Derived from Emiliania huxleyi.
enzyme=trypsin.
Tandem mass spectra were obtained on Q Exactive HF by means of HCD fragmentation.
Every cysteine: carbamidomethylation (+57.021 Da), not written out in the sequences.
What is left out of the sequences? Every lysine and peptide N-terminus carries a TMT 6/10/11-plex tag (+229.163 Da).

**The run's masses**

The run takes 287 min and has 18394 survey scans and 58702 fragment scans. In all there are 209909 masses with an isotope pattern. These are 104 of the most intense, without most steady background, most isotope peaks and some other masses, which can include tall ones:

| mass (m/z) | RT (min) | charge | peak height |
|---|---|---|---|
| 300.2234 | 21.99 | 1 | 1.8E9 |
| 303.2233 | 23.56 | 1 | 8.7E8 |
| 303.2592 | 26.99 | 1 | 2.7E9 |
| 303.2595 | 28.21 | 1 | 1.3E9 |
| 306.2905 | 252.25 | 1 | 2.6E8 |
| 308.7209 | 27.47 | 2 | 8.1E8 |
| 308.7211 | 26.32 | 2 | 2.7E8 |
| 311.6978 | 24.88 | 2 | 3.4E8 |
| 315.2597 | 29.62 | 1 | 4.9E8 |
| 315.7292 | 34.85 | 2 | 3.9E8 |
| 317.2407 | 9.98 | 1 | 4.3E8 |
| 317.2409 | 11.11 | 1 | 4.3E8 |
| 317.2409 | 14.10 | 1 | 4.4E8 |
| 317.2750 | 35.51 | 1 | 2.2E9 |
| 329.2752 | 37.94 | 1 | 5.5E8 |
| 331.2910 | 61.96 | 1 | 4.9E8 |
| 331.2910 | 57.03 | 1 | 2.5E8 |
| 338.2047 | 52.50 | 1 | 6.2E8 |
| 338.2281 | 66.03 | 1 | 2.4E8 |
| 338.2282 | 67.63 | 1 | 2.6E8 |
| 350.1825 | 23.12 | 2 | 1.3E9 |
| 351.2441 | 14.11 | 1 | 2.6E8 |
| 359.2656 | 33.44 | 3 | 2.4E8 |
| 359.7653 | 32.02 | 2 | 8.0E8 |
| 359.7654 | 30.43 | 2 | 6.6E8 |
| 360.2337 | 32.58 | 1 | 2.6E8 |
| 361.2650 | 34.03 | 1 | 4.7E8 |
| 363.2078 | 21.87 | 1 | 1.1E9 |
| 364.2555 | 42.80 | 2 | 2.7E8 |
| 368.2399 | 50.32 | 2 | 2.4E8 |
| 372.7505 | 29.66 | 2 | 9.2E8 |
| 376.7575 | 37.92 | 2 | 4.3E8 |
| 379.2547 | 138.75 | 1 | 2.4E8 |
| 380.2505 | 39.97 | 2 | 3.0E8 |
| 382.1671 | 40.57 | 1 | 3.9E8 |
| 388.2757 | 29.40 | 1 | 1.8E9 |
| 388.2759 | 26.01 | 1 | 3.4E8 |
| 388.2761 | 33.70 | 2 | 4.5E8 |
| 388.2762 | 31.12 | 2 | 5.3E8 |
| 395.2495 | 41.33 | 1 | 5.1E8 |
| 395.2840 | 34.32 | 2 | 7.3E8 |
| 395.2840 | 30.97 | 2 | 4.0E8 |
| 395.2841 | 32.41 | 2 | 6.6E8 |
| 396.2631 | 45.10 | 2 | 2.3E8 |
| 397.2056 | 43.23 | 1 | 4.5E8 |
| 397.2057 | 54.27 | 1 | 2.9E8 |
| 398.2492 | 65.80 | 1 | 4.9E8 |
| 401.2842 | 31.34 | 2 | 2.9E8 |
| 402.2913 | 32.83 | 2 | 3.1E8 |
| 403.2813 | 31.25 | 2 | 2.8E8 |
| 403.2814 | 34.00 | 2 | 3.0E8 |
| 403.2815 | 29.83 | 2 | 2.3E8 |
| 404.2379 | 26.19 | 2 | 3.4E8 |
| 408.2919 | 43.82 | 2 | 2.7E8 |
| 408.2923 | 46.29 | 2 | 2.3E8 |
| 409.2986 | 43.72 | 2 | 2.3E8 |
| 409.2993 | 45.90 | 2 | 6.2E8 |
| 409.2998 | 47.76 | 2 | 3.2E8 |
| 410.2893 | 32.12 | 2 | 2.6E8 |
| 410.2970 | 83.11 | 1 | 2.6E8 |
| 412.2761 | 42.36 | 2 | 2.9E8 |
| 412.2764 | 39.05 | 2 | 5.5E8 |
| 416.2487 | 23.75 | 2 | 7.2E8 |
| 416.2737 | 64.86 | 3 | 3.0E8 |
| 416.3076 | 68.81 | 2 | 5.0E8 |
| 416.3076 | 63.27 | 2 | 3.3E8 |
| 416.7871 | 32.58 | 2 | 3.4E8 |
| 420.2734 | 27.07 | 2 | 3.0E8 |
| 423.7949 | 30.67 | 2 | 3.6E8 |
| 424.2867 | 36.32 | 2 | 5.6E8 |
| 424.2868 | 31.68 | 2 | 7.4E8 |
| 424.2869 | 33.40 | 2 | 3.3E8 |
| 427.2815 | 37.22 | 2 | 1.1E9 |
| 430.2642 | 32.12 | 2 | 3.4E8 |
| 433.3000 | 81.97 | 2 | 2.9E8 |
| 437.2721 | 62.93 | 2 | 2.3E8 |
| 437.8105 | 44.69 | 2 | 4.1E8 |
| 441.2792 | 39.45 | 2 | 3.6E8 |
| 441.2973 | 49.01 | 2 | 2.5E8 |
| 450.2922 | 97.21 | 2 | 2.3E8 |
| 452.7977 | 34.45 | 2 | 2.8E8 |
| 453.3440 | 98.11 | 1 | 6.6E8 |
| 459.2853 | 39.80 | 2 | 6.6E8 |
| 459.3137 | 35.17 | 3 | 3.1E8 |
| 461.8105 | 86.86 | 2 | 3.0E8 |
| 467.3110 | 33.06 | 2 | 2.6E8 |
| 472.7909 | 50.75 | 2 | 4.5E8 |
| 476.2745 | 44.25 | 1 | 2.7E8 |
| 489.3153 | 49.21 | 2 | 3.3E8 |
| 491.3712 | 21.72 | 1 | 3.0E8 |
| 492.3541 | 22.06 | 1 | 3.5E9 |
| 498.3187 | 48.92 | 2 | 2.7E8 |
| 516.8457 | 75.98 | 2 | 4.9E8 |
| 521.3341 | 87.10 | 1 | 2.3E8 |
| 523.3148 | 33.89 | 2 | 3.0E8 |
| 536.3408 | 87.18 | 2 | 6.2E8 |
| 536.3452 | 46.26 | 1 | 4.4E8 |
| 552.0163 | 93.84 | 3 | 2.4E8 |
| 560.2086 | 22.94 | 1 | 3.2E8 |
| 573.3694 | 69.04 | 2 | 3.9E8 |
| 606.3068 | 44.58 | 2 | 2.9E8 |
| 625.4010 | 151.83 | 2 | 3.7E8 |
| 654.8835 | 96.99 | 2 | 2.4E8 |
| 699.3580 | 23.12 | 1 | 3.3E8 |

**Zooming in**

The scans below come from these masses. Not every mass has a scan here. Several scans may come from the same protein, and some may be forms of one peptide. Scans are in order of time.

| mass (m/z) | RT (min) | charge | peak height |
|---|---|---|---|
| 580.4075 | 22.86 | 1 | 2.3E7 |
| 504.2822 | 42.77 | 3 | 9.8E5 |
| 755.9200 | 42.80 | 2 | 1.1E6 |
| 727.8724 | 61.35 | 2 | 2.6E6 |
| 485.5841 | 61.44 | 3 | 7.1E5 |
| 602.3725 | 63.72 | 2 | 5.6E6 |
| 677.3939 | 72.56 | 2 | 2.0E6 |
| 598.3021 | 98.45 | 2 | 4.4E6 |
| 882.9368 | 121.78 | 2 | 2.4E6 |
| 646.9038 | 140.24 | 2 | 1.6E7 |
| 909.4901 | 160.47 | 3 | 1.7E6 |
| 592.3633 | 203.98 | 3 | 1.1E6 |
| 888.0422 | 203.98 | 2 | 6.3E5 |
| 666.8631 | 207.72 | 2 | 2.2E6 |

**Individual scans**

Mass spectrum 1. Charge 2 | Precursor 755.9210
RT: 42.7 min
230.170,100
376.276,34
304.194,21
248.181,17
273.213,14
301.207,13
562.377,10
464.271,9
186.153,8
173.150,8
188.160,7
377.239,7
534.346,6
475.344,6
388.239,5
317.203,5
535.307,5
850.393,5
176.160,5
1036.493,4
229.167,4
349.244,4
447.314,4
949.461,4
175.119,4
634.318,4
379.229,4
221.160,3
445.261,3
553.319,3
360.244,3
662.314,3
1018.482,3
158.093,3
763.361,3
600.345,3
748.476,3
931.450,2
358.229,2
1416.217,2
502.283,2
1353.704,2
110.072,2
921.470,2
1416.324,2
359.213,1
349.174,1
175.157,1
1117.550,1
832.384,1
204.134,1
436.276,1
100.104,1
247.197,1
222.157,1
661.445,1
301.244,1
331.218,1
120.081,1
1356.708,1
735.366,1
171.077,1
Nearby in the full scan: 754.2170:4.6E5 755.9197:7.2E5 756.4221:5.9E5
Identified fragments:
376.276  y1 +K
475.344  y2 +V
562.377  y3 +S
661.445  y4 +V
748.476  y5 +S
301.207  b1 +A
388.239  b2 +S
445.261  b3 +G
502.283  b4 +G
662.314  b5 +C
763.361  b6 +T
850.393  b7 +S
949.461  b8 +V
1036.493  b9 +S
832.384  b7-H2O
931.450  b8-H2O
1018.482  b9-H2O
1117.550  b10-H2O
273.213  a1
360.244  a2
634.318  a5
735.366  a6
921.470  a8
230.170  intact tag
Likeliest peptide: ASGGCTSVSVK, probability 99%
From: ABM domain-containing protein (EMIHUDRAFT_352637, R1EZU4)

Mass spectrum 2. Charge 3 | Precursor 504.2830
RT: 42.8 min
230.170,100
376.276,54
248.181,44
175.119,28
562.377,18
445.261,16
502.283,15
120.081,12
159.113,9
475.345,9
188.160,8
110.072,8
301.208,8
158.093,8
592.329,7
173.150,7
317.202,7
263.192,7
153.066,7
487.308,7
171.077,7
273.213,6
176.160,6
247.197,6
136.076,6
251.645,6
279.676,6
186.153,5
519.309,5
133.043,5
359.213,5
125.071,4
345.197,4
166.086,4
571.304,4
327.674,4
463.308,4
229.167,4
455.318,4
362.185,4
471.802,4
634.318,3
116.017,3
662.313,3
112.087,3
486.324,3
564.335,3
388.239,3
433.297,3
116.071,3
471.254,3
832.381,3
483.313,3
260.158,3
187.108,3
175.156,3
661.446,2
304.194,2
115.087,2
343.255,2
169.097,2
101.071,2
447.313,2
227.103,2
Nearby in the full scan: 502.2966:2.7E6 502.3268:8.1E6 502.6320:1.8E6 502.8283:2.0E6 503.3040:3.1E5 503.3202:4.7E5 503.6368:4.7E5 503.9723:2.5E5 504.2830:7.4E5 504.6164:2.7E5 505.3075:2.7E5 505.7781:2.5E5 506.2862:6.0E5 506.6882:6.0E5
Same neutral mass as scan 1, at another charge and at about the same time. Recurring here: scan 1's b2, b3, b4, b5, y1, y2, y3 and y4.
Identified fragments:
376.276  y1 +K
475.345  y2 +V
562.377  y3 +S
661.446  y4 +V
301.208  b1 +A
388.239  b2 +S
445.261  b3 +G
502.283  b4 +G
662.313  b5 +C
832.381  b7-H2O
273.213  a1
634.318  a5
133.043  immonium C(cam)
230.170  intact tag
Likeliest peptide: ASGGCTSVSVK, probability 99%
From: ABM domain-containing protein (EMIHUDRAFT_352637, R1EZU4)

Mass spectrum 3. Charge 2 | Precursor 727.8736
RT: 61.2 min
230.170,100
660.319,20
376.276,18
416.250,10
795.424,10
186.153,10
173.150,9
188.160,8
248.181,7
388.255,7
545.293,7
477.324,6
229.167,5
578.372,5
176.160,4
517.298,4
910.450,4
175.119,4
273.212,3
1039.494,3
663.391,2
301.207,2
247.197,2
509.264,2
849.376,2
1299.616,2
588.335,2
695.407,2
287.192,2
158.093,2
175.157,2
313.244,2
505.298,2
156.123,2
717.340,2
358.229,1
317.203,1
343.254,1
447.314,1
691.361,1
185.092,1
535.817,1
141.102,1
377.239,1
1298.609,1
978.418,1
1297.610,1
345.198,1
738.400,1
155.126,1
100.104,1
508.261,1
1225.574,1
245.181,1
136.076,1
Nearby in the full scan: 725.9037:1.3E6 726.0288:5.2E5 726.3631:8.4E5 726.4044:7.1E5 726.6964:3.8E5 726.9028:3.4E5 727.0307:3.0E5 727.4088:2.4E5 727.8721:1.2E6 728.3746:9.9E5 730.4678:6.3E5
Identified fragments:
376.276  y1 +K
477.324  y2 +T
578.372  y3 +T
738.400  y4 +C
795.424  y5 +G
910.450  y6 +D
1039.494  y7 +E
416.250  b1 +W
545.293  b2 +E
660.319  b3 +D
717.340  b4 +G
978.418  b6 +CT
388.255  a1
517.298  a2
230.170  intact tag
Likeliest peptide: WEDGCTTK, probability 99%
From: Lipocalin/cytosolic fatty-acid binding domain-containing protein (EHUX00137_LOCUS10521, A0A7S3RYF8)

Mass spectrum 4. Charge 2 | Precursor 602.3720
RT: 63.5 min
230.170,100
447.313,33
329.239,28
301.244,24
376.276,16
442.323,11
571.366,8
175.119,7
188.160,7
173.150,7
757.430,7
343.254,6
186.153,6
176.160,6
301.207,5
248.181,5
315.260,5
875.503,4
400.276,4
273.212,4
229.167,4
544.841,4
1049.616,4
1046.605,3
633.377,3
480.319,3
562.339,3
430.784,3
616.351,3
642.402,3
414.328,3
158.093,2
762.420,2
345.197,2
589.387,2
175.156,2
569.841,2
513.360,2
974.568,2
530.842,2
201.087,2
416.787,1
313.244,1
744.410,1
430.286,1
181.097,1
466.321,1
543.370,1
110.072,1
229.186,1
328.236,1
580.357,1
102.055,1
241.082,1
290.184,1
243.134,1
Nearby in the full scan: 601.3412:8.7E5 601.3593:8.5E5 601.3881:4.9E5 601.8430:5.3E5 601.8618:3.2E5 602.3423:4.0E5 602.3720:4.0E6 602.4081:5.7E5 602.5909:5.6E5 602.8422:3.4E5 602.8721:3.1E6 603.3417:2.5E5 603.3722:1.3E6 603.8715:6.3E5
Identified fragments:
376.276  y1 +K
447.313  y2 +A
562.339  y3 +D
633.377  y4 +A
762.420  y5 +E
875.503  y6 +I
329.239  b1 +V
442.323  b2 +I
571.366  b3 +E
642.402  b4 +A
757.430  b5 +D
430.286  y2-NH3
616.351  y4-NH3
744.410  y5-H2O
301.244  a1
414.328  a2
543.370  a3
201.087  int EA
243.134  int IE
102.055  immonium E
230.170  intact tag
Likeliest peptide: VIEADAK, probability 99%
From: ABM domain-containing protein (EMIHUDRAFT_352637, R1EZU4)

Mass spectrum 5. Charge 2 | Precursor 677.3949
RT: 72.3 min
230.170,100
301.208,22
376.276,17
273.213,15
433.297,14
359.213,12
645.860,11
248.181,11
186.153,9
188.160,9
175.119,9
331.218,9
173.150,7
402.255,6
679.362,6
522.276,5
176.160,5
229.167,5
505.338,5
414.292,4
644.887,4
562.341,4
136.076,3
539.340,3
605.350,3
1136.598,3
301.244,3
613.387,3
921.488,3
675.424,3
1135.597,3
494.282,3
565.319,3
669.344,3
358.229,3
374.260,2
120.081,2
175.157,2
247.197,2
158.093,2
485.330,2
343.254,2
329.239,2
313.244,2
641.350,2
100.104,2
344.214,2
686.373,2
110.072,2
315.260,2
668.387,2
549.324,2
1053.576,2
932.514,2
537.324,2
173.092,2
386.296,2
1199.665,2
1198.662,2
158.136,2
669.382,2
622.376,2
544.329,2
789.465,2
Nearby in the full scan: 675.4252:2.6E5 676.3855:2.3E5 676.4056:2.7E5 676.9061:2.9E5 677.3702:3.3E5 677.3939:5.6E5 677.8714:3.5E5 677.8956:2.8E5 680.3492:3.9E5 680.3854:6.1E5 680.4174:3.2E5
Identified fragments:
376.276  y1 +K
433.297  y2 +G
562.341  y3 +E
675.424  y4 +L
789.465  y5 +N
1053.576  y7 +TY
301.208  b1 +A
402.255  b2 +T
565.319  b3 +Y
679.362  b4 +N
921.488  b6 +LE
544.329  y3-H2O
273.213  a1
374.260  a2
537.324  a3
668.387  p-H2O++
136.076  immonium Y
230.170  intact tag
Likeliest peptide: ATYNLEGK, probability 99%
From: Lipocalin/cytosolic fatty-acid binding domain-containing protein (EHUX00137_LOCUS10521, A0A7S3RYF8)

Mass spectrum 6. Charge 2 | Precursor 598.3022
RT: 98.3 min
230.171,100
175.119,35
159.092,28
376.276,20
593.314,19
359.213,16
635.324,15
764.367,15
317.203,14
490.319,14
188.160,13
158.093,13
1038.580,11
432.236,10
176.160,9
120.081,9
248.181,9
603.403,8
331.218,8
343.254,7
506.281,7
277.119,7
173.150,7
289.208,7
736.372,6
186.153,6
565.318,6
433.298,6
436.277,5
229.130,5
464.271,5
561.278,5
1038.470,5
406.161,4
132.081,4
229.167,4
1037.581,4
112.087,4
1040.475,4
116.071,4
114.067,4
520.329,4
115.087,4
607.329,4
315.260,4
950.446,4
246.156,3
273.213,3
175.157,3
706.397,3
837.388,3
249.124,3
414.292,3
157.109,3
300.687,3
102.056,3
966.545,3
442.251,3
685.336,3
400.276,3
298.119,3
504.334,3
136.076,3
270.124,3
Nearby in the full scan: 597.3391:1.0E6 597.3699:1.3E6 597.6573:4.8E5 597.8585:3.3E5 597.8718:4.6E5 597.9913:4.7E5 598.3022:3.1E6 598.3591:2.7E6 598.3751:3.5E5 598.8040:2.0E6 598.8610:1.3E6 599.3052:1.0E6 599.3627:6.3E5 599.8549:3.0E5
Identified fragments:
175.119  y1 +R
246.156  y2 +A
432.236  y3 +W
561.278  y4 +E
837.388  y6 +FE
359.213  b1 +E
506.281  b2 +F
635.324  b3 +E
764.367  b4 +E
950.446  b5 +W
157.109  y1-H2O
158.093  y1-NH3
229.130  y2-NH3
331.218  a1
607.329  a3
736.372  a4
406.161  int FEE
102.056  immonium E
112.087  immonium R-NH3
120.081  immonium F
159.092  immonium W
230.171  intact tag
Likeliest peptide: EFEEWAR, probability 99%
From: Uncharacterized protein (EMIHUDRAFT_207361, R1CHC2)

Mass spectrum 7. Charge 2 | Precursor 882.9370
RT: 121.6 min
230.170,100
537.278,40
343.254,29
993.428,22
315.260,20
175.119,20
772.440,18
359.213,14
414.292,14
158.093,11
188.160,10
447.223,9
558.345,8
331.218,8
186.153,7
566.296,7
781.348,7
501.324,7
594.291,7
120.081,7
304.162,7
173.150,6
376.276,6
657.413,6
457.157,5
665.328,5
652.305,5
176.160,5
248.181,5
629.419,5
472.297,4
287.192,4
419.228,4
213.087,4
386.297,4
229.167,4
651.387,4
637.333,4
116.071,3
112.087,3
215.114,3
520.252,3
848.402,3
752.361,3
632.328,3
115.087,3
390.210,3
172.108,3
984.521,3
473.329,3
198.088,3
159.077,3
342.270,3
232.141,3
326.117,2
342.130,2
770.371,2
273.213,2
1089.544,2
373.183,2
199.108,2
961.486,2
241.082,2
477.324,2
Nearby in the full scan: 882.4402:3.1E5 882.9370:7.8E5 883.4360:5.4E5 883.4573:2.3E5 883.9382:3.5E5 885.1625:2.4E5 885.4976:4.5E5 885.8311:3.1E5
Identified fragments:
175.119  y1 +R
232.141  y2 +G
390.210  y4 +GT
537.278  y5 +F
652.305  y6 +D
781.348  y7 +E
993.428  y9 +PD
343.254  b1 +I
414.292  b2 +A
501.324  b3 +S
558.345  b4 +G
657.413  b5 +V
772.440  b6 +D
984.521  b8 +PD
158.093  y1-NH3
215.114  y2-NH3
373.183  y4-NH3
520.252  y5-NH3
315.260  a1
386.297  a2
473.329  a3
629.419  a5
159.077  int AS
213.087  int DP
342.130  int PDE
457.157  int DPDE
112.087  immonium R-NH3
120.081  immonium F
230.170  intact tag
Likeliest peptide: IASGVDPDEDFGTGR, probability 99%
From: Uncharacterized protein (EMIHUDRAFT_207361, R1CHC2)

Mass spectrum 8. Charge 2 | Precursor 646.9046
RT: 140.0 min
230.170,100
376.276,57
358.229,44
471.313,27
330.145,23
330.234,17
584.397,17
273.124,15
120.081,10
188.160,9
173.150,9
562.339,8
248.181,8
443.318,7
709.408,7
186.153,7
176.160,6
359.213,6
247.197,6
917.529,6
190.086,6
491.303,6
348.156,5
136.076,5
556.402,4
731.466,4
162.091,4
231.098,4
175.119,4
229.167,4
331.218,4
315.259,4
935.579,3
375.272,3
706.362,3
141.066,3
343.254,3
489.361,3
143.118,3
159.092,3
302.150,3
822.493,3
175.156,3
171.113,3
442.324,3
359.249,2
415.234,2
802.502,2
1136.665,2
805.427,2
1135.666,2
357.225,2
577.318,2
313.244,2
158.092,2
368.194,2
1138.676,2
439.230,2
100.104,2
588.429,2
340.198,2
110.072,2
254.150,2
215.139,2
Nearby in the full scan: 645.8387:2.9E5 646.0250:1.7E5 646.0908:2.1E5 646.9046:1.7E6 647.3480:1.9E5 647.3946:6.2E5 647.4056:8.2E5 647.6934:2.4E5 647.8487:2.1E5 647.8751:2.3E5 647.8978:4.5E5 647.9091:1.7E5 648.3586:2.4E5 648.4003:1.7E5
Identified fragments:
376.276  y1 +K
491.303  y2 +D
709.408  y4 +AF
822.493  y5 +L
343.254  b1 +L
471.313  b3 +AG
584.397  b4 +L
802.502  b6 +AF
917.529  b7 +D
359.249  y1-NH3
315.259  a1
443.318  a3
556.402  a4
120.081  immonium F
230.170  intact tag
Likeliest peptide: LAGLAFDK, probability 35% / LAGLFADK, probability 20% / another sequence or form, probability 45%
These differ by one swap of neighbours.
From: Uncharacterized protein (EMIHUDRAFT_434503, R1ETW8), if the peptide is right

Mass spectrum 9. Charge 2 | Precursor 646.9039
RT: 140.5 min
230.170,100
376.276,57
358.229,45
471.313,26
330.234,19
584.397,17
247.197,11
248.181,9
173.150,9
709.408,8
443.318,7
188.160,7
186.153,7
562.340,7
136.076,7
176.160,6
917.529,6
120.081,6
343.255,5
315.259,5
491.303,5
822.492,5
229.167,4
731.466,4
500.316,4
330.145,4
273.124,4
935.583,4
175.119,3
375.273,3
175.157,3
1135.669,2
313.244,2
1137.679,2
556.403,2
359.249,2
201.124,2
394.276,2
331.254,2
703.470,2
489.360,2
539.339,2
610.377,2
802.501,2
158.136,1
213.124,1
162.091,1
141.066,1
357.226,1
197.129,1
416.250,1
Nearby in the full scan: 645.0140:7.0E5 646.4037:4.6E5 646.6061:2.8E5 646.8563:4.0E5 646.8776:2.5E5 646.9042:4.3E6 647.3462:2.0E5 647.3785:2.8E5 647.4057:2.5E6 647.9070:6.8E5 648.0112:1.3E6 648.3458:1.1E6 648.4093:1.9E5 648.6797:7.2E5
Identified fragments:
376.276  y1 +K
491.303  y2 +D
709.408  y4 +AF
822.492  y5 +L
343.255  b1 +L
471.313  b3 +AG
584.397  b4 +L
802.501  b6 +AF
917.529  b7 +D
359.249  y1-NH3
315.259  a1
443.318  a3
556.403  a4
120.081  immonium F
230.170  intact tag
Likeliest peptide: LAGLAFDK, probability 35% / LAGLFADK, probability 15% / another sequence or form, probability 50%
These differ by one swap of neighbours.
From: Uncharacterized protein (EMIHUDRAFT_434503, R1ETW8), if the peptide is right

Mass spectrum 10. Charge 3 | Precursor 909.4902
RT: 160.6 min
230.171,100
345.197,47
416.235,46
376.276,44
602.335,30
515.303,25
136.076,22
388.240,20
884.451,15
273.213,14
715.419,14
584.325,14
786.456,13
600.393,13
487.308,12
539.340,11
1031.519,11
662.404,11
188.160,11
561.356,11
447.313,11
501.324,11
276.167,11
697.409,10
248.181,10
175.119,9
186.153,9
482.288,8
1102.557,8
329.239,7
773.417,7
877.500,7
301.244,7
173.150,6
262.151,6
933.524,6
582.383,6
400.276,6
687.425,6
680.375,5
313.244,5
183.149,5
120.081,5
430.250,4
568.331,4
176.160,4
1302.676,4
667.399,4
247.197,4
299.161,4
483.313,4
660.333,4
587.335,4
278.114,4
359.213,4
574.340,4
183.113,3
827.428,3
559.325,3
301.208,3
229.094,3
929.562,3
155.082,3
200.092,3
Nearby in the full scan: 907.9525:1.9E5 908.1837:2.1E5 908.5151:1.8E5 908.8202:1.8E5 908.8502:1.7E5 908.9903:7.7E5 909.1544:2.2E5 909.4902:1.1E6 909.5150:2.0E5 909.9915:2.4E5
Identified fragments:
376.276  y1 +K
447.313  y2 +A
561.356  y3 +N
662.404  y4 +T
929.562  y7 +GPL
329.239  b1 +V
400.276  b2 +A
501.324  b3 +T
600.393  b4 +V
877.500  b6 +YN
483.313  b3-H2O
582.383  b4-H2O
301.244  a1
136.076  immonium Y
230.171  intact tag
Likeliest peptide: VATVYNYANNDQVNGPLTNAK picked at isotope +2, probability 95%
From: Lipocalin/cytosolic fatty-acid binding domain-containing protein (EHUX00137_LOCUS10521, A0A7S3RYF8)

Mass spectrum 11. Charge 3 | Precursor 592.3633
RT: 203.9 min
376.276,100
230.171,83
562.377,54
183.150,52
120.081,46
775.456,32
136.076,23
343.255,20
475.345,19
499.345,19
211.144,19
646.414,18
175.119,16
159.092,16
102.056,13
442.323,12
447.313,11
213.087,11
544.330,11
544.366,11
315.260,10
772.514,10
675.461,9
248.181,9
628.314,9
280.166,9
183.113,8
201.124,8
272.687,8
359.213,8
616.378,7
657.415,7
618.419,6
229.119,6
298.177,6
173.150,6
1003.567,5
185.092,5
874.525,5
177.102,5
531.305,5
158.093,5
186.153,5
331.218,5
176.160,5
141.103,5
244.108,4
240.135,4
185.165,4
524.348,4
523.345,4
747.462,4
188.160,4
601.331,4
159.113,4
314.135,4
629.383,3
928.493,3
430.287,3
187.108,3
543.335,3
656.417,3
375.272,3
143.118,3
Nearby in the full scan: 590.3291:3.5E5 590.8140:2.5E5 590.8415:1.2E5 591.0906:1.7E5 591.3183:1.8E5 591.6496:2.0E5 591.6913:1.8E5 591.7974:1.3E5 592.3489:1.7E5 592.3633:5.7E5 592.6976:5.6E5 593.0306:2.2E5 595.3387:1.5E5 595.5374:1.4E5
Identified fragments:
376.276  y1 +K
475.345  y2 +V
562.377  y3 +S
675.461  y4 +L
772.514  y5 +P
343.255  b1 +I
442.323  b2 +V
499.345  b3 +G
646.414  b4 +F
775.456  b5 +E
874.525  b6 +V
1003.567  b7 +E
544.366  y3-H2O
272.687  y3-H2O++
315.260  a1
618.419  a4
747.462  a5
159.113  int SV-CO
183.113  int LS-H2O
183.150  int PL-CO
187.108  int SV
201.124  int LS
211.144  int PL
229.119  int EV
280.166  int PLS-H2O
298.177  int PLS
102.056  immonium E
120.081  immonium F
230.171  intact tag
Likeliest peptide: IVGFEVEPLSVK, probability 99%
From: Transmembrane 9 superfamily member (EHUX00137_LOCUS35993, A0A7S3WXH0)

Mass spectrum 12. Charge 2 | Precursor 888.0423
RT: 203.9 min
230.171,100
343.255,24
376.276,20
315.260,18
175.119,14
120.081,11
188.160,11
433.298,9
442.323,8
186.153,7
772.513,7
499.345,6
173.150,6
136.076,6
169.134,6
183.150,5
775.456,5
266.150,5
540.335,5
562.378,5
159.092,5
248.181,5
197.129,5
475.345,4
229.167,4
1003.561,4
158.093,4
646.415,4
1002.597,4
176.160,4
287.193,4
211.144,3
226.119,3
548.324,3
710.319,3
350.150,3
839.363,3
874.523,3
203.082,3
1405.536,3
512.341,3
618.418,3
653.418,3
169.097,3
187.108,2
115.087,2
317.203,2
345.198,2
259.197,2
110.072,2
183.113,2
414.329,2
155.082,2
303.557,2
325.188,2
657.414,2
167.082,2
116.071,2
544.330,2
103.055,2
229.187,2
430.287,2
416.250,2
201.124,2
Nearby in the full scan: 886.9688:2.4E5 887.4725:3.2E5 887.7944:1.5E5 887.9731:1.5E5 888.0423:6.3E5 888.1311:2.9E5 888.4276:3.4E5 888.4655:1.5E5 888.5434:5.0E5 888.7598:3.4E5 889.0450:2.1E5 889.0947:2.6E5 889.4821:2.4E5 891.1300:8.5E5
Same neutral mass as scan 11, in a different charge state and at about the same time. Recurring here: that scan's b4, b5, b6, b7, y1, y2, y3 and y5.
Identified fragments:
376.276  y1 +K
475.345  y2 +V
562.378  y3 +S
772.513  y5 +PL
343.255  b1 +I
442.323  b2 +V
499.345  b3 +G
646.415  b4 +F
775.456  b5 +E
874.523  b6 +V
1003.561  b7 +E
315.260  a1
414.329  a2
618.418  a4
120.081  immonium F
230.171  intact tag
Likeliest peptide: IVGFEVEPLSVK, probability 99%
From: Transmembrane 9 superfamily member (EHUX00137_LOCUS35993, A0A7S3WXH0)

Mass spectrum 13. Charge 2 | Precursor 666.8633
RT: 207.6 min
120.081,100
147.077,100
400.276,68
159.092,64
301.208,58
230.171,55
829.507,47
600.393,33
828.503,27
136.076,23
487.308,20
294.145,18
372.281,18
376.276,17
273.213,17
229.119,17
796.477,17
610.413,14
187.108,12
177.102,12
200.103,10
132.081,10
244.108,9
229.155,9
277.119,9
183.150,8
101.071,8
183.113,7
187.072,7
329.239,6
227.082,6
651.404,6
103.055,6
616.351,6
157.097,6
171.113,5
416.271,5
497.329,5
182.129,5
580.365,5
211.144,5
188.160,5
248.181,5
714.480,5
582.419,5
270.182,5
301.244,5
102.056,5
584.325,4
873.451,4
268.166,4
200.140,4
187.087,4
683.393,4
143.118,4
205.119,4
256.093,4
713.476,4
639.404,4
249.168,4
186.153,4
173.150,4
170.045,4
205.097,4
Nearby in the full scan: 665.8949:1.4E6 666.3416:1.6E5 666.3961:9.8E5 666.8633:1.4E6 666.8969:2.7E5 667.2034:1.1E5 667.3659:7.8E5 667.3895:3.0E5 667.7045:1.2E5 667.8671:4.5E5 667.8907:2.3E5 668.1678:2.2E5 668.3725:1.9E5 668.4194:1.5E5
Identified fragments:
147.077  y1 +Q
294.145  y2 +F
301.208  b1 +A
400.276  b2 +V
497.329  b3 +P
610.413  b4 +L
796.477  b6 +GE
277.119  y2-NH3
273.213  a1
372.281  a2
582.419  a4
143.118  int LG-CO
171.113  int LG
177.102  int GF-CO
183.150  int PL-CO
187.072  int GE
205.097  int GF
211.144  int PL
244.108  int WG
268.166  int PLG
101.071  immonium Q
102.056  immonium E
120.081  immonium F
159.092  immonium W
230.171  intact tag
Likeliest peptide: AVPLGEWGFQ, probability 80% / another sequence or form, probability 20%
From: ABM domain-containing protein (EMIHUDRAFT_352637, R1EZU4), if the peptide is right

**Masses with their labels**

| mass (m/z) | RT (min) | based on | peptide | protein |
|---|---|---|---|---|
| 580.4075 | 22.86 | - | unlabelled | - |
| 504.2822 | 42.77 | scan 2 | ASGGCTSVSVK | ABM domain-containing protein (R1EZU4) |
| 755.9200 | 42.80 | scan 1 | ASGGCTSVSVK | ABM domain-containing protein (R1EZU4) |
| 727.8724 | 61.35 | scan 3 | WEDGCTTK | Lipocalin/cytosolic fatty-acid binding domain-containing protein (A0A7S3RYF8) |
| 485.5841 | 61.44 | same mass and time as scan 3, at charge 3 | WEDGCTTK | Lipocalin/cytosolic fatty-acid binding domain-containing protein (A0A7S3RYF8) |
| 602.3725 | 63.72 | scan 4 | VIEADAK | ABM domain-containing protein (R1EZU4) |
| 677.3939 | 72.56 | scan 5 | ATYNLEGK | Lipocalin/cytosolic fatty-acid binding domain-containing protein (A0A7S3RYF8) |
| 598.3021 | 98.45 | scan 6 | EFEEWAR | Uncharacterized protein (R1CHC2) |
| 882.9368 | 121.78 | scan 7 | IASGVDPDEDFGTGR | Uncharacterized protein (R1CHC2) |
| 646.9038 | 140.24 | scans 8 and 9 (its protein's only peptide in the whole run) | LAGLAFDK (only a guess) | Uncharacterized protein (R1ETW8), if the peptide is right (rests on one peptide) |
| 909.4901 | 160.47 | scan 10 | VATVYNYANNDQVNGPLTNAK picked at isotope +2 | Lipocalin/cytosolic fatty-acid binding domain-containing protein (A0A7S3RYF8) |
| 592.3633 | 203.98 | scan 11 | IVGFEVEPLSVK | Transmembrane 9 superfamily member (A0A7S3WXH0) |
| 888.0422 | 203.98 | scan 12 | IVGFEVEPLSVK | Transmembrane 9 superfamily member (A0A7S3WXH0) |
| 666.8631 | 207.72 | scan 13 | AVPLGEWGFQ (uncertain) | ABM domain-containing protein (R1EZU4), if the peptide is right |

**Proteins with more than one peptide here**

- Scans 1, 2 and 4: 2 peptides of ABM domain-containing protein (EMIHUDRAFT_352637, R1EZU4). These scans cover residues 62-68 and 118-128 of its 138 residues. Scan 13 may belong here too.
- Scans 3, 5 and 10: 3 peptides of Lipocalin/cytosolic fatty-acid binding domain-containing protein (EHUX00137_LOCUS10521, A0A7S3RYF8). These scans cover residues 81-88, 97-117 and 176-183 of its 239 residues.
- Scans 6 and 7: 2 peptides of Uncharacterized protein (EMIHUDRAFT_207361, R1CHC2). These scans cover residues 53-59 and 63-77 of its 111 residues.